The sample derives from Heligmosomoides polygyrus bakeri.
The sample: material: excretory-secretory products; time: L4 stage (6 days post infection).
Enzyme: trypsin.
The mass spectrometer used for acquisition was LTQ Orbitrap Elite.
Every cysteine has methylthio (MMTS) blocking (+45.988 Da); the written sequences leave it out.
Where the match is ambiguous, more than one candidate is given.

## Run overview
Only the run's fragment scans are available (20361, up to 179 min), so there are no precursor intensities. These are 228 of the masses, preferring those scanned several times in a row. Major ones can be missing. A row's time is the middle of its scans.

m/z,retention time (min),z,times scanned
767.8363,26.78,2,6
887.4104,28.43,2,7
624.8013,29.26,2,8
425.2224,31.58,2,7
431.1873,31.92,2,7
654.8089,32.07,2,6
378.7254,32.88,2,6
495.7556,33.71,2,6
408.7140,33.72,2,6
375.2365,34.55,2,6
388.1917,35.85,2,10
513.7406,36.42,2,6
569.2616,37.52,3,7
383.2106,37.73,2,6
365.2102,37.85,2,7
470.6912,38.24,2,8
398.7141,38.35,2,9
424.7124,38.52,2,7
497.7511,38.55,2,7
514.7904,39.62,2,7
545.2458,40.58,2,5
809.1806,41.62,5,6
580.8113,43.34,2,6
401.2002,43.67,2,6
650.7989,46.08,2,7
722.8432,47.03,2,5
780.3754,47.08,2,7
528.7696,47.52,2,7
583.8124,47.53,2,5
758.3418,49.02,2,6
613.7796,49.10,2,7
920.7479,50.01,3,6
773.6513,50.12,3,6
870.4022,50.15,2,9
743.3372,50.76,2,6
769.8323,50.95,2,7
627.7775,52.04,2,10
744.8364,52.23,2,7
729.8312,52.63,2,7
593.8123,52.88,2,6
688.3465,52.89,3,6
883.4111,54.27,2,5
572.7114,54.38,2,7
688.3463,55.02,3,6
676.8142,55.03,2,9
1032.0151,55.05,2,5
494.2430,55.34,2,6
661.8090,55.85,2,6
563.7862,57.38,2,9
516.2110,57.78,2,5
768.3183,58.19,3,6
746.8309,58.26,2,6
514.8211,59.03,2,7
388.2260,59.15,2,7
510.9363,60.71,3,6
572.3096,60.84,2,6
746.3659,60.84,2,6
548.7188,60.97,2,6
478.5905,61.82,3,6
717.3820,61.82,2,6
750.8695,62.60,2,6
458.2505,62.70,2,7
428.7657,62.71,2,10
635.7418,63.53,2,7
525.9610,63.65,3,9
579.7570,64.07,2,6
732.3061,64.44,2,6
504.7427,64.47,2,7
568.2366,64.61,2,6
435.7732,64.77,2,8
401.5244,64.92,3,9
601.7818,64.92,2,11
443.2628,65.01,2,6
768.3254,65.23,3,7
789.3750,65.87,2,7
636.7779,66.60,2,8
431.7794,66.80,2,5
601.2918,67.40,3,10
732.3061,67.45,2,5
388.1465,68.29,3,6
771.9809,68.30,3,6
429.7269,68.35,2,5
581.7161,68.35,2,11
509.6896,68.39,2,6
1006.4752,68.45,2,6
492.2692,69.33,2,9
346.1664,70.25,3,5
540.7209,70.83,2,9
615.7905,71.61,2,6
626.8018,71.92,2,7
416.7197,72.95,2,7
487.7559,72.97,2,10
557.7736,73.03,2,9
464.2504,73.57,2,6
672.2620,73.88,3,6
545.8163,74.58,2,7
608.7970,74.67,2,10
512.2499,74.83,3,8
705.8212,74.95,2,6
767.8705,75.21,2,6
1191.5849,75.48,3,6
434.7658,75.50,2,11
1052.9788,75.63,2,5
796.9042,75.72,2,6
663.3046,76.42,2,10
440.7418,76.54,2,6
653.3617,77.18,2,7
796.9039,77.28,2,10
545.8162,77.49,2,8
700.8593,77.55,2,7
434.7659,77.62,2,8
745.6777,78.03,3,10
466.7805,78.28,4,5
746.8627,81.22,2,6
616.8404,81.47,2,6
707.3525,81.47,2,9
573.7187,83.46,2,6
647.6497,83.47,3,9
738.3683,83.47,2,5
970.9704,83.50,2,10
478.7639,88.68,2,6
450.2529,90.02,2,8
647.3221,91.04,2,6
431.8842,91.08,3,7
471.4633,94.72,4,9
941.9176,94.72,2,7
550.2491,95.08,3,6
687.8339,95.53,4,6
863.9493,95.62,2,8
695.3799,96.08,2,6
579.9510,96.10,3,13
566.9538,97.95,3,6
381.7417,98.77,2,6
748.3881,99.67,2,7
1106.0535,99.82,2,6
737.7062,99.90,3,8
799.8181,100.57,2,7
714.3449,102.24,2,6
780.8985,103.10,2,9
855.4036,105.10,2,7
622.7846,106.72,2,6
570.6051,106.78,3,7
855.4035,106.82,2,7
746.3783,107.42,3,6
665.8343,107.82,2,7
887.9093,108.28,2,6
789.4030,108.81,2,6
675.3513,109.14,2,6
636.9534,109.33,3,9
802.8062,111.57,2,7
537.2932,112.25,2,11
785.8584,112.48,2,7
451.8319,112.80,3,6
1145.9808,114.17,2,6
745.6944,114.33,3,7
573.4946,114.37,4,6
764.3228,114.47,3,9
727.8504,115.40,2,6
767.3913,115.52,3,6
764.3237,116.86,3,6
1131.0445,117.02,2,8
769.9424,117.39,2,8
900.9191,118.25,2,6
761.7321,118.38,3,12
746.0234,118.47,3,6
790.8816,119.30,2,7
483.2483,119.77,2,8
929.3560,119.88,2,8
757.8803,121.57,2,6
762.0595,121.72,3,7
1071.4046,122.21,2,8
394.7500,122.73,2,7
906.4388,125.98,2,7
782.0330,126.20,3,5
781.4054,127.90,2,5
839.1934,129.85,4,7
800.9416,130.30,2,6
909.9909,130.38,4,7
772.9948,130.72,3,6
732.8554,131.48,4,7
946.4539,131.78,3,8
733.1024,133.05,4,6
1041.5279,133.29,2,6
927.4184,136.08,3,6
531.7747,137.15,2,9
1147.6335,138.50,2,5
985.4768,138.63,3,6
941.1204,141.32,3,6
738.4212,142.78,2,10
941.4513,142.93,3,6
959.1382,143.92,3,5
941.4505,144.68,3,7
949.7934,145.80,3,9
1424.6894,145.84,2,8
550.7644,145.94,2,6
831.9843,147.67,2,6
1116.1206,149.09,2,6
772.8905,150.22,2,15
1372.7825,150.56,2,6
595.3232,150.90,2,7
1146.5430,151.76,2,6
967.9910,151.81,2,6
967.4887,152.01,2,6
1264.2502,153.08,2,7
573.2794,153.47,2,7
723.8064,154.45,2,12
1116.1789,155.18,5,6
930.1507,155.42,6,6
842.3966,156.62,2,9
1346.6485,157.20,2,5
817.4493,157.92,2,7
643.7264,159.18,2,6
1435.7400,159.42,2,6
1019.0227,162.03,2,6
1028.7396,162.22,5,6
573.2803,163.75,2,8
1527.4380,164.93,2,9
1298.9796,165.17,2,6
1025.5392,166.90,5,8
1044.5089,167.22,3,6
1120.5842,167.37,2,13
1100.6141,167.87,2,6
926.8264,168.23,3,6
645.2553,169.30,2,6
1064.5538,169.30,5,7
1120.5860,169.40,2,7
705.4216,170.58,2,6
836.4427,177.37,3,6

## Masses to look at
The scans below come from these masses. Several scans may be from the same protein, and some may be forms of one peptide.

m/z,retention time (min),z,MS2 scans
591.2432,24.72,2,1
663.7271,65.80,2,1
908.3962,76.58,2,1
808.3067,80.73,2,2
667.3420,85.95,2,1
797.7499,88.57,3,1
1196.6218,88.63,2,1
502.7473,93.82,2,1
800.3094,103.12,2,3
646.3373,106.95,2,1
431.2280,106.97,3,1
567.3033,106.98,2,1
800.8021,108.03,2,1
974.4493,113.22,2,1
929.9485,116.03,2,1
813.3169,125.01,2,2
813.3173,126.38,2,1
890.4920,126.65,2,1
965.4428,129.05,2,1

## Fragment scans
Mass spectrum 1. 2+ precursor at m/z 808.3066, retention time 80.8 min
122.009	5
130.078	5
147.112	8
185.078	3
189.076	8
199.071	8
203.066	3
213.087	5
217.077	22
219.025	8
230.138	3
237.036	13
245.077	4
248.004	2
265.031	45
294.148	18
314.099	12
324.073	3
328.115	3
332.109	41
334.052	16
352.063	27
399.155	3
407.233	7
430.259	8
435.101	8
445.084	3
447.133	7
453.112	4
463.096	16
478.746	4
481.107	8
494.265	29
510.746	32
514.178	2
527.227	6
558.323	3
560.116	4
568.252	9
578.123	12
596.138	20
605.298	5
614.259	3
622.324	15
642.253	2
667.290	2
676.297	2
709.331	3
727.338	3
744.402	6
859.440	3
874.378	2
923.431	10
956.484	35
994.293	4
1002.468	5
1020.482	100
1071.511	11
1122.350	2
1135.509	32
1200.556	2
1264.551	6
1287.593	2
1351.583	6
Proposed peptide: CDSEDPDWQSLM[Oxidation]K
Confidence: 0.99
Source protein: ShKT domain-containing protein (HPBE_LOCUS17348, A0A183G6L3)
Peak assignments: {"y8": 1020.482, "b2": 265.031, "int. DSE": 332.109, "y8-CH4SO": 956.484, "y8²⁺": 510.746, "y9": 1135.509, "y4": 494.265, "b3": 352.063, "b5": 596.138, "y2": 294.148, "b3-H2O": 334.052, "b4-H2O": 463.096, "y5": 622.324, "a2": 237.036, "b5-H2O": 578.123, "int. DSE-H2O": 314.099, "y9-CH4SO": 1071.511, "y7": 923.431, "b4": 481.107, "y1": 147.112, "y3": 407.233, "int. DSED": 447.133, "y11": 1351.583, "int. PDWQ": 527.227, "y10": 1264.551, "y6-CH4SO": 744.402, "a1": 122.009, "int. DP": 213.087, "y5-NH3": 605.298, "y8-H2O": 1002.468, "a4": 453.112, "b8": 994.293, "y8-CH4SO²⁺": 478.746, "int. ED": 245.077, "int. DPD": 328.115, "int. DS": 203.066, "y5-CH4SO": 558.323, "int. PDWQSL": 727.338, "int. PDWQS": 614.259, "y11-CH4SO": 1287.593, "y10-CH4SO": 1200.556, "b9": 1122.350, "y11-H2O²⁺": 667.290, "y11²⁺": 676.297}

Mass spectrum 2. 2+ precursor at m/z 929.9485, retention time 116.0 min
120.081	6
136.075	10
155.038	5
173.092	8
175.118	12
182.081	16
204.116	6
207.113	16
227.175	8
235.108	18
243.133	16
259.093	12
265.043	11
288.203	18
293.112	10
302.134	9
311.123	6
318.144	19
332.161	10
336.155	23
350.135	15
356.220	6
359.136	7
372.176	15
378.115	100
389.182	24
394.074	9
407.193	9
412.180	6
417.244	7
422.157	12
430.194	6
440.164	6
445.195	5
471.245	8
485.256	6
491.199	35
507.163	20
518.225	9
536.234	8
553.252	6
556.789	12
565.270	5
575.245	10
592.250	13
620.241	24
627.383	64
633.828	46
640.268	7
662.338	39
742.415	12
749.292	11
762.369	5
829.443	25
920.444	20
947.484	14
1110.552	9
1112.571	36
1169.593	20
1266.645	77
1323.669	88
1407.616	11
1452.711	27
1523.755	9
Proposed peptide: AYTAEGPGPWSDPLEIR
Confidence: 0.99
Source protein: Fibronectin type III domain protein (A0A183FLC4)
Peak assignments: {"y12": 1323.669, "y11": 1266.645, "y5": 627.383, "y11²⁺": 633.828, "y12²⁺": 662.338, "y9": 1112.571, "y13": 1452.711, "y7": 829.443, "b4-H2O": 389.182, "b3": 336.155, "y10": 1169.593, "b3-H2O": 318.144, "y2": 288.203, "b2": 235.108, "a2": 207.113, "int. LE": 243.133, "y1": 175.118, "y6": 742.415, "y9²⁺": 556.789, "imm. Y": 136.075, "b6-H2O": 575.245, "y14": 1523.755, "b5-H2O": 518.225, "int. TAE": 302.134, "b4": 407.193, "b5": 536.234, "int. TA": 173.092, "int. PGPWSD": 640.268, "y3": 417.244, "int. LEI": 356.220, "y14²⁺": 762.369}

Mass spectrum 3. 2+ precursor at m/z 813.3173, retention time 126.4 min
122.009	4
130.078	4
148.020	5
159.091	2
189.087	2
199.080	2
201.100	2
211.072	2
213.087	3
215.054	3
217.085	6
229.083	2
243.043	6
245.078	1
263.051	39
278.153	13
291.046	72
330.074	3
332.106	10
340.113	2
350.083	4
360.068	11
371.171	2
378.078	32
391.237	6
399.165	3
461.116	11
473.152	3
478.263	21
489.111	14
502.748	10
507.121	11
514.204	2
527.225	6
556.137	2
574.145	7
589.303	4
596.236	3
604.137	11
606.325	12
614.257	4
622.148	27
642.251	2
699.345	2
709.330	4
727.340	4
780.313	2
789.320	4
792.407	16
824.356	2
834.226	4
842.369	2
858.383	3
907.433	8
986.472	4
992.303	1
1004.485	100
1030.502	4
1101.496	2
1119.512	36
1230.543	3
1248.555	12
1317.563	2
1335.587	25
Proposed peptide: [Delta:H(2)C(2)]-CDSEDPDWQSLMK
Confidence: 0.90
Source protein: ShKT domain-containing protein (HPBE_LOCUS17348, A0A183G6L3)
Peak assignments: {"y8": 1004.485, "b2": 291.046, "a2": 263.051, "y9": 1119.512, "b3": 378.078, "b5": 622.148, "y11": 1335.587, "y6": 792.407, "b4-H2O": 489.111, "y2": 278.153, "y5": 606.325, "y10": 1248.555, "b3-H2O": 360.068, "b4": 507.121, "b5-H2O": 604.137, "int. DSE": 332.106, "y8²⁺": 502.748, "y7": 907.433, "int. PDWQ": 527.225, "y3": 391.237, "y8-H2O": 986.472, "int. PDWQSL": 727.340, "int. PDWQS": 614.257, "b7": 834.226, "a3": 350.083, "y5-NH3": 589.303, "int. PDW": 399.165, "int. DP": 213.087, "y10-H2O": 1230.543, "y9-H2O": 1101.496, "imm. W": 159.091, "int. ED": 245.078}

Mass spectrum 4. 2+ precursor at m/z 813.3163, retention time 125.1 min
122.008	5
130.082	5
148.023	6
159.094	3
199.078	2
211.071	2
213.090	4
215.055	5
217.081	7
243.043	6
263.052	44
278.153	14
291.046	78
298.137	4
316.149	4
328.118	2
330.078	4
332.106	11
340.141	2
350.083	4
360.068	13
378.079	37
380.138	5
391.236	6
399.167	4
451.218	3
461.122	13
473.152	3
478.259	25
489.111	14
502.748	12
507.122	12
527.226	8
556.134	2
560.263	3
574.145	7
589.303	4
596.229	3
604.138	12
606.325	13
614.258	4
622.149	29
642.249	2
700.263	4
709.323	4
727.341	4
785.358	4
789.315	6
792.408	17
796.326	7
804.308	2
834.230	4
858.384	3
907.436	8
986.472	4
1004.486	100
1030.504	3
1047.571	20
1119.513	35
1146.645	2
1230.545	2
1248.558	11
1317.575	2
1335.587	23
Same precursor as scan 3. The peaks in common include that scan's y5, y6, y7, y8, y8²⁺, y9, y10 and y11.
Proposed peptide: [Delta:H(2)C(2)]-CDSEDPDWQSLMK
Confidence: 0.90
Source protein: ShKT domain-containing protein (HPBE_LOCUS17348, A0A183G6L3)
Peak assignments: {"y8": 1004.486, "b2": 291.046, "a2": 263.052, "b3": 378.079, "y9": 1119.513, "b5": 622.149, "y11": 1335.587, "y6": 792.408, "y2": 278.153, "b4-H2O": 489.111, "y5": 606.325, "b3-H2O": 360.068, "y8²⁺": 502.748, "b5-H2O": 604.138, "b4": 507.122, "y10": 1248.558, "y7": 907.436, "int. PDWQ": 527.226, "int. SE": 217.081, "a1": 148.023, "y3": 391.236, "b7": 834.230, "int. PDWQS": 614.258, "a3": 350.083, "int. PDW": 399.167, "int. PDWQSL": 727.341, "y8-H2O": 986.472, "y5-NH3": 589.303, "y9²⁺": 560.263, "imm. W": 159.094, "y11-H2O": 1317.575, "y10-H2O": 1230.545, "p-H2O²⁺": 804.308}

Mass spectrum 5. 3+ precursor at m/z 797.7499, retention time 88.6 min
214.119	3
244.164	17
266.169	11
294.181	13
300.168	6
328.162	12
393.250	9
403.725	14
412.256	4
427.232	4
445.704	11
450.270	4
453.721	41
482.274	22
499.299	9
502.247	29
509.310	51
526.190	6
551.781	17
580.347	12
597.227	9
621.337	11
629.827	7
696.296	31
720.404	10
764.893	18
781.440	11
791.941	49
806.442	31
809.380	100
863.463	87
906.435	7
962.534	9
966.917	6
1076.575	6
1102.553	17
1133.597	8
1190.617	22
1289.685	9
Proposed peptide: GDSHEAVLPPVVGGNVGPEAPPAPK
Confidence: 0.99
Source protein: Secreted protein (HPBE_LOCUS11368, A0A183FTH2)
Peak assignments: {"b8": 809.380, "y9": 863.463, "y5": 509.310, "y17²⁺": 791.941, "b9²⁺": 453.721, "y8": 806.442, "b7": 696.296, "b10²⁺": 502.247, "y13": 1190.617, "b16²⁺": 764.893, "b11²⁺": 551.781, "y2": 244.164, "b11": 1102.553, "y8²⁺": 403.725, "int. PPV": 294.181, "y6": 580.347, "int. VGGN": 328.162, "y14": 1289.685, "y10": 962.534, "int. PPVV": 393.250, "b6": 597.227, "y12": 1133.597, "b13²⁺": 629.827, "b9": 906.435, "y11": 1076.575, "b5": 526.190, "int. PPVVG": 450.270, "y4": 412.256, "int. NV": 214.119}

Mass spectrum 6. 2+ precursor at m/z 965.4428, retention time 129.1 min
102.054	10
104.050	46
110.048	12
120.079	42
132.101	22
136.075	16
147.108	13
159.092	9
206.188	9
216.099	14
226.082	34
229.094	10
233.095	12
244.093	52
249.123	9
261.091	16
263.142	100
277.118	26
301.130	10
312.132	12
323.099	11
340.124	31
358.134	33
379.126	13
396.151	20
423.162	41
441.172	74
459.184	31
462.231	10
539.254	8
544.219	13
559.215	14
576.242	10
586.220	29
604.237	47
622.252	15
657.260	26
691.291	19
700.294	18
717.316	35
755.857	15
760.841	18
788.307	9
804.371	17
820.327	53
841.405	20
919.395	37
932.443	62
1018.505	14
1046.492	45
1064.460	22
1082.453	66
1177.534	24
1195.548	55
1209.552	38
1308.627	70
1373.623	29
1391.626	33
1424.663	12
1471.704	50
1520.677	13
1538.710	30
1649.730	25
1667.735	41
Proposed peptide: ENNTYLIYHDQFEML
Confidence: 0.90
Source protein: DUF4440 domain-containing protein (HPBE_LOCUS10279, A0A183FR50)
Peak assignments: {"y2": 263.142, "b4-H2O": 441.172, "y10": 1308.627, "y8": 1082.453, "y9": 1195.548, "b2": 244.093, "y11": 1471.704, "b5-H2O": 604.237, "imm. M": 104.050, "imm. F": 120.079, "b13": 1667.735, "y7": 919.395, "b6-H2O": 717.316, "b2-H2O": 226.082, "b11": 1391.626, "b3": 358.134, "b3-H2O": 340.124, "b4": 459.184, "b12": 1538.710, "b11-H2O": 1373.623, "int. FE": 277.118, "b13-H2O": 1649.730, "y9-H2O": 1177.534, "y1": 132.101, "y8-H2O": 1064.460, "b12-H2O²⁺": 760.841, "int. EM": 261.091, "imm. Y": 136.075, "b5": 622.252, "a2": 216.099, "int. YHDQ": 544.219, "b12-H2O": 1520.677, "int. EM-CO": 233.095, "a1": 102.054, "int. YH": 301.130, "int. NN": 229.094, "int. FE-CO": 249.123, "y4": 539.254}

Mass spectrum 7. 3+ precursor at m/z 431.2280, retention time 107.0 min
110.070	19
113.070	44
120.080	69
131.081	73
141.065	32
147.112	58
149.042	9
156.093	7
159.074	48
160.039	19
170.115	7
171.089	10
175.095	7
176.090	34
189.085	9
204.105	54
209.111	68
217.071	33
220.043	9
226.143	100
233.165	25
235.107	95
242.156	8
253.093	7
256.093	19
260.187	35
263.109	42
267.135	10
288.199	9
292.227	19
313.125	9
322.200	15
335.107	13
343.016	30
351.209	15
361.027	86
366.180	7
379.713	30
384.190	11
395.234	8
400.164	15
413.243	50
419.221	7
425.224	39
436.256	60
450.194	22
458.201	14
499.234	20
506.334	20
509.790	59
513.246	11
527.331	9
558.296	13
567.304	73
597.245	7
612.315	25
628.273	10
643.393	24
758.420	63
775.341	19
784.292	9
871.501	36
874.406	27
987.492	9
Proposed peptide: GTDFIDHFVIK
Confidence: 0.99
Source protein: Uncharacterized protein (HPBE_LOCUS6842, A0A183FIT3)
Peak assignments: {"a2": 131.081, "y9²⁺": 567.304, "imm. F": 120.080, "y6": 758.420, "y7²⁺": 436.256, "y8²⁺": 509.790, "y1": 147.112, "b2": 159.074, "p-H2O³⁺": 425.224, "y7": 871.501, "b2-H2O": 141.065, "y6²⁺": 379.713, "y5": 643.393, "int. DHFV": 499.234, "y4": 506.334, "b3-H2O": 256.093, "imm. H": 110.070, "int. DHF": 400.164, "y5²⁺": 322.200, "b8-H2O²⁺": 458.201, "y9-H2O²⁺": 558.296, "int. FIDH": 513.246, "int. IDH": 366.180, "int. DH": 253.093}

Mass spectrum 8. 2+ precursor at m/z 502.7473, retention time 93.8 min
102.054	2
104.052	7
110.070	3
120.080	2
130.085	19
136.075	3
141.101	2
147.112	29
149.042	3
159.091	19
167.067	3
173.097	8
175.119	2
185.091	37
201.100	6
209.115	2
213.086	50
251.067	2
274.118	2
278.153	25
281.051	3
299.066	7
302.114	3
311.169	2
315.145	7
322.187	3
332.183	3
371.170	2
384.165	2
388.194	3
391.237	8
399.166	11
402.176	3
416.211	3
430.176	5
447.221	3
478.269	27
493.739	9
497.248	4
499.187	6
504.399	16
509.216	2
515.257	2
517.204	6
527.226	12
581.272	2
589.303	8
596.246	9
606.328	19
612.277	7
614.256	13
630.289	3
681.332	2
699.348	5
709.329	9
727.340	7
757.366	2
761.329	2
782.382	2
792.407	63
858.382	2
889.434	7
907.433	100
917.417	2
Compared with scan 4, the neutral mass is about 621.14 Da lighter. Shared peaks include that scan's y2, y3, y5, y6 and y7. Moved by the same mass: that scan's b7 to 213.086 (b2 here).
Proposed peptide: PDWQSLMK
Confidence: 0.99
Source protein: ShKT domain-containing protein (HPBE_LOCUS17348, A0A183G6L3)
Peak assignments: {"y7": 907.433, "y6": 792.407, "b2": 213.086, "a2": 185.091, "y1": 147.112, "y4": 478.269, "y2": 278.153, "y5": 606.328, "y1-NH3": 130.085, "imm. W": 159.091, "b5": 614.256, "b4": 527.226, "b3": 399.166, "b6-H2O": 709.329, "b5-H2O": 596.246, "p-H2O²⁺": 493.739, "y5-NH3": 589.303, "y3": 391.237, "imm. M": 104.052, "int. WQ": 315.145, "b6": 727.340, "int. DWQS": 517.204, "a6": 699.348, "int. WQS": 402.176, "int. DW": 302.114, "y6-NH3²⁺": 388.194, "a3": 371.170, "int. WQSL": 515.257, "int. WQS-H2O": 384.165, "int. DW-CO": 274.118, "b7": 858.382, "b4-H2O": 509.216}

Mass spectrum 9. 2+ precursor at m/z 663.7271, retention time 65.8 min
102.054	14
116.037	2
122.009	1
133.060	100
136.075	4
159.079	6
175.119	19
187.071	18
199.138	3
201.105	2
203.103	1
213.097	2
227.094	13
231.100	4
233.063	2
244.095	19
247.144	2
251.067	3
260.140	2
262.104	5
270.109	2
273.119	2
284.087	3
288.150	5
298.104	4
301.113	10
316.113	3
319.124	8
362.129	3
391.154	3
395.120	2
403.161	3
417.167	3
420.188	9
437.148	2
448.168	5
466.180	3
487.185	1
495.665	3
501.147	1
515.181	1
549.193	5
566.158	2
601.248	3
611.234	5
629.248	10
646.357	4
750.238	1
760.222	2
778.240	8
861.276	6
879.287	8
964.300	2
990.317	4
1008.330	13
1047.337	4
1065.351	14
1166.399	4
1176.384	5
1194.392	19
Proposed peptide: KTCSYCTEGEN
Confidence: 0.99
Source protein: ShKT domain-containing protein (HPBE_LOCUS17348, A0A183G6L3)
Peak assignments: {"y1": 133.060, "y2-H2O": 244.095, "b10": 1194.392, "int. EG": 187.071, "imm. E": 102.054, "b9": 1065.351, "b8": 1008.330, "b5": 629.248, "y3-H2O": 301.113, "y3": 319.124, "b6": 778.240, "b7": 879.287, "y7": 861.276, "y2": 262.104, "y4": 448.168, "b10-H2O": 1176.384, "b5-H2O": 611.234, "int. TE": 231.100, "b8-H2O": 990.317, "int. EGE-H2O": 298.104, "imm. Y": 136.075, "a10": 1166.399, "b9-H2O": 1047.337, "int. EGE": 316.113, "b4": 466.180, "b8-H2O²⁺": 495.665, "a5": 601.248, "b6-H2O": 760.222, "int. TCSY": 501.147, "int. TE-CO": 203.103}

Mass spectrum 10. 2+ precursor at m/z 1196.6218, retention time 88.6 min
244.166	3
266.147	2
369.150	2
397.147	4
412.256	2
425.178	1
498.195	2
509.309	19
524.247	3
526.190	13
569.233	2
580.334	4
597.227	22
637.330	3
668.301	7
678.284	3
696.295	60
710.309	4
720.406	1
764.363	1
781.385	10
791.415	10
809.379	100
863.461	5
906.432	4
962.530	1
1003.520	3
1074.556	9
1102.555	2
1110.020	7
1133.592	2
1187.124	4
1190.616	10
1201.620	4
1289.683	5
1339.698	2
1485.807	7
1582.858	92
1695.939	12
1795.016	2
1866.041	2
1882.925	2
Proposed peptide: GDSHEAVLPPVVGGNVGPEAPPAPK with an M+1 precursor
Confidence: 0.99
Source protein: Secreted protein (HPBE_LOCUS11368, A0A183FTH2)
Peak assignments: {"b8": 809.379, "y17": 1582.858, "b7": 696.295, "b6": 597.227, "y5": 509.309, "b5": 526.190, "y18": 1695.939, "y13": 1190.616, "a8": 781.385, "a11": 1074.556, "y16": 1485.807, "a7": 668.301, "y9": 863.461, "y14": 1289.683, "p-H2O²⁺": 1187.124, "b9": 906.432, "b12": 1201.620, "b4": 397.147, "b7-H2O": 678.284, "y2": 244.166, "a6": 569.233, "b20": 1882.925, "y19": 1795.016, "b11": 1102.555, "a5": 498.195, "a4": 369.150, "y20": 1866.041, "int. APP": 266.147, "y12": 1133.592, "y4": 412.256, "y10": 962.530, "int. SHEA": 425.178}

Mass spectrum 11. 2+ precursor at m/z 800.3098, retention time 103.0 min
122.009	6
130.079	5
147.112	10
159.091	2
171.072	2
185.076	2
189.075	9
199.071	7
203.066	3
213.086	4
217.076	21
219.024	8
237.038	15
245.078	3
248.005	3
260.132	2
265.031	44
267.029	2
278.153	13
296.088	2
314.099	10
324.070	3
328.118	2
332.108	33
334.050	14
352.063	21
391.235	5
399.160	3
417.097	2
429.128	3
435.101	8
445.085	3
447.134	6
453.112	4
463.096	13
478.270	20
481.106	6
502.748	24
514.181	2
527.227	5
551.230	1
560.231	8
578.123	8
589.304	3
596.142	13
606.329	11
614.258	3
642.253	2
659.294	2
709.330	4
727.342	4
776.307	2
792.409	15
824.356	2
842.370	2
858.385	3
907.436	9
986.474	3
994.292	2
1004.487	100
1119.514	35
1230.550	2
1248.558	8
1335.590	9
Compared with scan 1, the neutral mass is about 15.99 Da lighter. Shared peaks include scan 1's b2, b3, b4, b8 and y1. Shifted by that mass: that scan's y2 to 278.153, y3 to 391.235, y4 to 478.270, y5 to 606.329, y7 to 907.436.
Proposed peptide: CDSEDPDWQSLMK
Confidence: 0.99
Source protein: ShKT domain-containing protein (HPBE_LOCUS17348, A0A183G6L3)
Peak assignments: {"y8": 1004.487, "b2": 265.031, "y9": 1119.514, "int. DSE": 332.108, "y8²⁺": 502.748, "b3": 352.063, "y4": 478.270, "y6": 792.409, "a2": 237.038, "b3-H2O": 334.050, "b4-H2O": 463.096, "y2": 278.153, "y5": 606.329, "int. DSE-H2O": 314.099, "y1": 147.112, "y7": 907.436, "y11": 1335.590, "y10": 1248.558, "b5-H2O": 578.123, "a1": 122.009, "int. DSED": 447.134, "b4": 481.106, "int. PDWQ": 527.227, "y3": 391.235, "int. DP": 213.086, "a4": 453.112, "int. PDWQSL": 727.342, "int. ED": 245.078, "int. DS": 203.066, "y8-H2O": 986.474, "int. PDWQS": 614.258, "y5-NH3": 589.304, "a3": 324.070, "b8": 994.292, "y10-H2O": 1230.550, "imm. W": 159.091, "y11-H2O²⁺": 659.294}

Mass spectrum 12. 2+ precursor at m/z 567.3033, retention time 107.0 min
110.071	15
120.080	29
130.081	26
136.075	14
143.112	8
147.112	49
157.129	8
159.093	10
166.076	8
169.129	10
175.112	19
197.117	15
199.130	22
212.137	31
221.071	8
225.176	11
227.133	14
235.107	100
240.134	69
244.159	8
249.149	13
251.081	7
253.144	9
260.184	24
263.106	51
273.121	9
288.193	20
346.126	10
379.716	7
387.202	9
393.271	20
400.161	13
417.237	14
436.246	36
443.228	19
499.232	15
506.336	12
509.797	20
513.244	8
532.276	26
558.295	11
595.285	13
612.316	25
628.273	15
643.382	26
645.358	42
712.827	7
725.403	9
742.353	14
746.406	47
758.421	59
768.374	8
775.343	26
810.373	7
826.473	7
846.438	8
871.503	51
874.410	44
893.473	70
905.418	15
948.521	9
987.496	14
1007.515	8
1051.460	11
Against scan 7, the neutral mass is about 158.07 Da lighter. Shared peaks include scan 7's y1, y4, y6, y6²⁺, y7 and y8²⁺.
Proposed peptide: DFIDHFVIK
Confidence: 0.99
Source protein: Uncharacterized protein (HPBE_LOCUS6842, A0A183FIT3)
Peak assignments: {"a2": 235.107, "y6": 758.421, "b2": 263.106, "y7": 871.503, "y1": 147.112, "b7": 874.410, "imm. F": 120.080, "b6": 775.343, "y8²⁺": 509.797, "imm. H": 110.071, "int. DHFV": 499.232, "b5": 628.273, "b8": 987.496, "int. DHF": 400.161, "y4": 506.336, "p-H2O²⁺": 558.295, "int. FIDH": 513.244, "y6²⁺": 379.716}

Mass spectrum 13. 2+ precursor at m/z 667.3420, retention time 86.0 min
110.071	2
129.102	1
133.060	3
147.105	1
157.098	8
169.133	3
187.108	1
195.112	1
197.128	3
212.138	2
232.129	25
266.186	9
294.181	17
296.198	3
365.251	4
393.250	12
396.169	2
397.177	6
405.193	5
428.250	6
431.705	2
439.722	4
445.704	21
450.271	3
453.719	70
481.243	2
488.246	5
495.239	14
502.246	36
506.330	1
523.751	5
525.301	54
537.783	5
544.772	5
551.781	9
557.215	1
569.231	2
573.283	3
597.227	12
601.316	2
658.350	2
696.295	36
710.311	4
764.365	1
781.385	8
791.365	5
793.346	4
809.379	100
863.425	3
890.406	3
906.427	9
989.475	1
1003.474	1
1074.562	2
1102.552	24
Against scan 5, this peptide measures about 1057.56 Da lighter. Recurring here: scan 5's b6, b7, b8, b9, b9²⁺, b10²⁺, b11 and b11²⁺. Moved by the same mass: scan 5's y13 to 133.060 (y2 here), y14 to 232.129 (y3 here).
Proposed peptide: GDSHEAVLPPVVGG
Confidence: 0.99
Source protein: Secreted protein (HPBE_LOCUS11368, A0A183FTH2)
Peak assignments: {"b8": 809.379, "b9²⁺": 453.719, "y6": 525.301, "b7": 696.295, "b10²⁺": 502.246, "y3": 232.129, "b11": 1102.552, "int. PPV": 294.181, "int. PPVV": 393.250, "b6": 597.227, "b11²⁺": 551.781, "b9": 906.427, "int. VG": 157.098, "a8": 781.385, "y5": 428.250, "b8-H2O": 791.365, "b8²⁺": 405.193, "int. PV": 197.128, "int. PV-CO": 169.133, "int. PPVVG": 450.271, "y2": 133.060, "int. PVV": 296.198, "imm. H": 110.071, "a11": 1074.562, "a6": 569.231, "b12²⁺": 601.316, "int. VG-CO": 129.102, "int. PP": 195.112}

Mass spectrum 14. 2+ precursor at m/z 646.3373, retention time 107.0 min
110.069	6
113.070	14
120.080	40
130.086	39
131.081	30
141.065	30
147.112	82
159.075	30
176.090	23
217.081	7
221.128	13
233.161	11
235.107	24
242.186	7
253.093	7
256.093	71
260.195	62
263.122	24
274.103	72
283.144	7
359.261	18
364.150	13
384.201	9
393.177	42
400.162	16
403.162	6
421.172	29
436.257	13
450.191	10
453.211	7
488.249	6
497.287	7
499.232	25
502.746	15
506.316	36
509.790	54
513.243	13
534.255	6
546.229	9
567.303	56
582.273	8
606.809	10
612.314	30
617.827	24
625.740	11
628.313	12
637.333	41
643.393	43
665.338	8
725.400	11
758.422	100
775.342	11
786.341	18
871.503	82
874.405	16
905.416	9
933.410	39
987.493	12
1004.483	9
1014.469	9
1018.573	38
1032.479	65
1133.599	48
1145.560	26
Same neutral mass as scan 7, at another charge and at about the same time. Recurring here: that scan's b2, y1, y5, y6, y7, y7²⁺, y8²⁺ and y9²⁺.
Proposed peptide: GTDFIDHFVIK
Confidence: 0.99
Source protein: Uncharacterized protein (HPBE_LOCUS6842, A0A183FIT3)
Peak assignments: {"y6": 758.422, "y1": 147.112, "y7": 871.503, "b3": 274.103, "b3-H2O": 256.093, "b9": 1032.479, "y2": 260.195, "y9²⁺": 567.303, "y8²⁺": 509.790, "y9": 1133.599, "y5": 643.393, "a4": 393.177, "p-H2O²⁺": 637.333, "imm. F": 120.080, "b8": 933.410, "y1-NH3": 130.086, "y8": 1018.573, "b2-H2O": 141.065, "b2": 159.075, "a2": 131.081, "b4": 421.172, "b10": 1145.560, "int. DHFV": 499.232, "y10²⁺": 617.827, "b7": 786.341, "int. DHF": 400.162, "int. TDF": 364.150, "int. FIDH": 513.243, "y7²⁺": 436.257, "int. HFV": 384.201, "b9-H2O": 1014.469, "a9": 1004.483, "a8": 905.416, "int. TD": 217.081, "int. DH": 253.093, "int. HFVI": 497.287, "y2-H2O": 242.186, "imm. H": 110.069, "b4-H2O": 403.162, "b5": 534.255}

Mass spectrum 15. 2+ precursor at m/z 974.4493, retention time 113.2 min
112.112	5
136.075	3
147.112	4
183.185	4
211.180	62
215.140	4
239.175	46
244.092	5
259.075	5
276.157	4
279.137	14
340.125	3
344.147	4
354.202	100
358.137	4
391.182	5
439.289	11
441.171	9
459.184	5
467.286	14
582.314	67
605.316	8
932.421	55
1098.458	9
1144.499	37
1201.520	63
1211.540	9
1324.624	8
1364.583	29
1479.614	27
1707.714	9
Proposed peptide: ENNTYLIYHDQFEM[Oxidation]L with an M+2 precursor
Confidence: 0.90
Source protein: DUF4440 domain-containing protein (HPBE_LOCUS10279, A0A183FR50)
Peak assignments: {"y2": 279.137, "y9": 1211.540, "y8": 1098.458, "b4-H2O": 441.171, "y10": 1324.624, "b2": 244.092, "b4": 459.184, "y2-CH4SO": 215.140, "b3": 358.137, "b3-H2O": 340.125, "imm. Y": 136.075}

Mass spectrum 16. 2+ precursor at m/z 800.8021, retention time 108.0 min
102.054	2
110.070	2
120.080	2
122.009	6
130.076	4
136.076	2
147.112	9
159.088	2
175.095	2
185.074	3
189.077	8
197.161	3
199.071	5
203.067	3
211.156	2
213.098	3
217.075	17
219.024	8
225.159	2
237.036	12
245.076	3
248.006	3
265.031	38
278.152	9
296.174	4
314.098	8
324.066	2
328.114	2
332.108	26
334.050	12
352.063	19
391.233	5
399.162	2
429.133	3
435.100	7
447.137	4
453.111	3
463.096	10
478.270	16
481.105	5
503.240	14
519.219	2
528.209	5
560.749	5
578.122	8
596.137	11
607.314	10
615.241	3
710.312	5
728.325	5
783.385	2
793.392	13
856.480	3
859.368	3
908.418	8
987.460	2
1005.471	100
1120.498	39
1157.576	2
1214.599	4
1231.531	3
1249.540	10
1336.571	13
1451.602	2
Against scan 11, this peptide measures about 0.98 Da heavier. Recurring here: scan 11's b2, b3, b4, y1, y2, y3 and y4. Shifted by that mass, divided by the ion's charge: scan 11's y5 to 607.314, y6 to 793.392, y7 to 908.418, y8 to 1005.471, y8²⁺ to 503.240.
Proposed peptide: CDSEDPDWQ[Deamidated]SLMK
Confidence: 0.99
Source protein: ShKT domain-containing protein (HPBE_LOCUS17348, A0A183G6L3)
Peak assignments: {"y8": 1005.471, "y9": 1120.498, "b2": 265.031, "int. DSE": 332.108, "b3": 352.063, "y4": 478.270, "y8²⁺": 503.240, "y6": 793.392, "y11": 1336.571, "a2": 237.036, "b3-H2O": 334.050, "b5": 596.137, "y5": 607.314, "b4-H2O": 463.096, "y10": 1249.540, "y2": 278.152, "y1": 147.112, "y7": 908.418, "b5-H2O": 578.122, "int. DSE-H2O": 314.098, "a1": 122.009, "y9²⁺": 560.749, "int. PDWQ[Deamidated]": 528.209, "y3": 391.233, "int. PDWQ[Deamidated]SL": 728.325, "b4": 481.105, "int. DSED": 447.137, "y10-H2O": 1231.531, "int. PDWQ[Deamidated]S": 615.241, "a4": 453.111, "int. DS": 203.067, "int. ED": 245.076, "y8-H2O": 987.460, "int. DPD": 328.114, "a3": 324.066, "y12": 1451.602, "imm. E": 102.054}

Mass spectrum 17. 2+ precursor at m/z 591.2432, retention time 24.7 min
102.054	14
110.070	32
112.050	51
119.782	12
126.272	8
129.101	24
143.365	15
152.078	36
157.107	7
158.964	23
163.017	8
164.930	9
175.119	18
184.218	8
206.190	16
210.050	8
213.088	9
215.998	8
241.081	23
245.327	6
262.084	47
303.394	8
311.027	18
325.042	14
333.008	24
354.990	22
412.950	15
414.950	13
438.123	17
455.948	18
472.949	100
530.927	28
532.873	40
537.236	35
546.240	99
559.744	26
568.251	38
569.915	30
Proposed peptide: unassigned

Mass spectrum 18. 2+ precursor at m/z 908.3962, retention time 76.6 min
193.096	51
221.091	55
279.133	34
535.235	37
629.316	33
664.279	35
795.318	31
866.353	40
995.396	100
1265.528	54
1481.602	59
Proposed peptide: GYIDTGNVEAMEGSDEK with an M+1 precursor
Confidence: 0.99
Source protein: SH3 domain-containing protein (A0A183FIV8)
Peak assignments: {"y9": 995.396, "y14": 1481.602, "b2": 221.091, "y12": 1265.528, "a2": 193.096, "y8": 866.353, "y5": 535.235, "y6": 664.279, "y7": 795.318}

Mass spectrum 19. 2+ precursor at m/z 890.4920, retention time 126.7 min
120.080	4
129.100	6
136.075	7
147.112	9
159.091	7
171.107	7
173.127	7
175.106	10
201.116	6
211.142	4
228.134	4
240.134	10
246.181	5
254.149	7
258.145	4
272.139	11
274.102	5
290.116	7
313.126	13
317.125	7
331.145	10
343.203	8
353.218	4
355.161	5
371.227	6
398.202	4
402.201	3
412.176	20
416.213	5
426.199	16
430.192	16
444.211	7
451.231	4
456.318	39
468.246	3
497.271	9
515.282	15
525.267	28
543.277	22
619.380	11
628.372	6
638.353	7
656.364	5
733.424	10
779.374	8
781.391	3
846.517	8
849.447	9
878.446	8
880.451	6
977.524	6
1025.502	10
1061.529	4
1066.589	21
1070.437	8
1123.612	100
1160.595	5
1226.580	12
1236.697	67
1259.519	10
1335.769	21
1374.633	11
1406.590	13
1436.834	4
Proposed peptide: IGDGTVIGGYLNYPLVK with an M+1 precursor
Confidence: 0.99
Source protein: Fibronectin type III domain protein (A0A183FLC4)
Peak assignments: {"y10": 1123.612, "y11": 1236.697, "y4": 456.318, "b6-H2O": 525.267, "b6": 543.277, "y9": 1066.589, "y12": 1335.769, "b5-H2O": 426.199, "a6": 515.282, "y5": 619.380, "y6": 733.424, "y1": 147.112, "y7": 846.517, "b5": 444.211, "b7-H2O": 638.353, "imm. Y": 136.075, "int. GTVI": 371.227, "y1-H2O": 129.100, "b7": 656.364, "a5": 416.213, "b12": 1160.595, "y2": 246.181, "int. DGT": 274.102, "a3": 258.145, "int. PL": 211.142, "int. LN": 228.134}

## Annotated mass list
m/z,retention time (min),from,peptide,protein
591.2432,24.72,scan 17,unlabelled,-
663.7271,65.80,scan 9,KTCSYCTEGEN,ShKT domain-containing protein (A0A183G6L3)
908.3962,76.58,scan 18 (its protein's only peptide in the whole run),GYIDTGNVEAMEGSDEK with an M+1 precursor,SH3 domain-containing protein (A0A183FIV8) (rests on one peptide)
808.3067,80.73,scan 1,CDSEDPDWQSLM[Oxidation]K,ShKT domain-containing protein (A0A183G6L3)
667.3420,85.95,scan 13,GDSHEAVLPPVVGG,Secreted protein (A0A183FTH2)
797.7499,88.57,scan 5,GDSHEAVLPPVVGGNVGPEAPPAPK,Secreted protein (A0A183FTH2)
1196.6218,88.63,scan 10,GDSHEAVLPPVVGGNVGPEAPPAPK with an M+1 precursor,Secreted protein (A0A183FTH2)
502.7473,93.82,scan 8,PDWQSLMK,ShKT domain-containing protein (A0A183G6L3)
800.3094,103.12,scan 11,CDSEDPDWQSLMK,ShKT domain-containing protein (A0A183G6L3)
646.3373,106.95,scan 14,GTDFIDHFVIK,Uncharacterized protein (A0A183FIT3)
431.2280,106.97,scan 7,GTDFIDHFVIK,Uncharacterized protein (A0A183FIT3)
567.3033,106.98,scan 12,DFIDHFVIK,Uncharacterized protein (A0A183FIT3)
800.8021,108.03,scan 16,CDSEDPDWQ[Deamidated]SLMK,ShKT domain-containing protein (A0A183G6L3)
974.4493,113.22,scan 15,ENNTYLIYHDQFEM[Oxidation]L with an M+2 precursor,DUF4440 domain-containing protein (A0A183FR50)
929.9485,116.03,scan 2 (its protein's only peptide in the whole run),AYTAEGPGPWSDPLEIR,Fibronectin type III domain protein (A0A183FLC4) (rests on one peptide)
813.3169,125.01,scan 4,[Delta:H(2)C(2)]-CDSEDPDWQSLMK,ShKT domain-containing protein (A0A183G6L3)
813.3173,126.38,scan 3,[Delta:H(2)C(2)]-CDSEDPDWQSLMK,ShKT domain-containing protein (A0A183G6L3)
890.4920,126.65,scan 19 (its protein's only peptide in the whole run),IGDGTVIGGYLNYPLVK with an M+1 precursor,Fibronectin type III domain protein (A0A183FLC4) (rests on one peptide)
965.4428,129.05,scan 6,ENNTYLIYHDQFEML,DUF4440 domain-containing protein (A0A183FR50)

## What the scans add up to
- Scans 1, 3, 4, 8, 9, 11 and 16: 3 peptides of ShKT domain-containing protein (HPBE_LOCUS17348, A0A183G6L3). These scans cover residues 61-73 and 78-88 of its 88 residues.
- Scans 2 and 19: 2 peptides of Fibronectin type III domain protein (A0A183FLC4). These scans cover residues 3113-3129 and 3762-3778 of its 3819 residues.
- Scans 5, 10 and 13: 2 peptides of Secreted protein (HPBE_LOCUS11368, A0A183FTH2). These scans cover residues 45-69 of its 75 residues.
- Scans 7, 12 and 14: 2 peptides of Uncharacterized protein (HPBE_LOCUS6842, A0A183FIT3). These scans cover residues 110-120 of its 130 residues.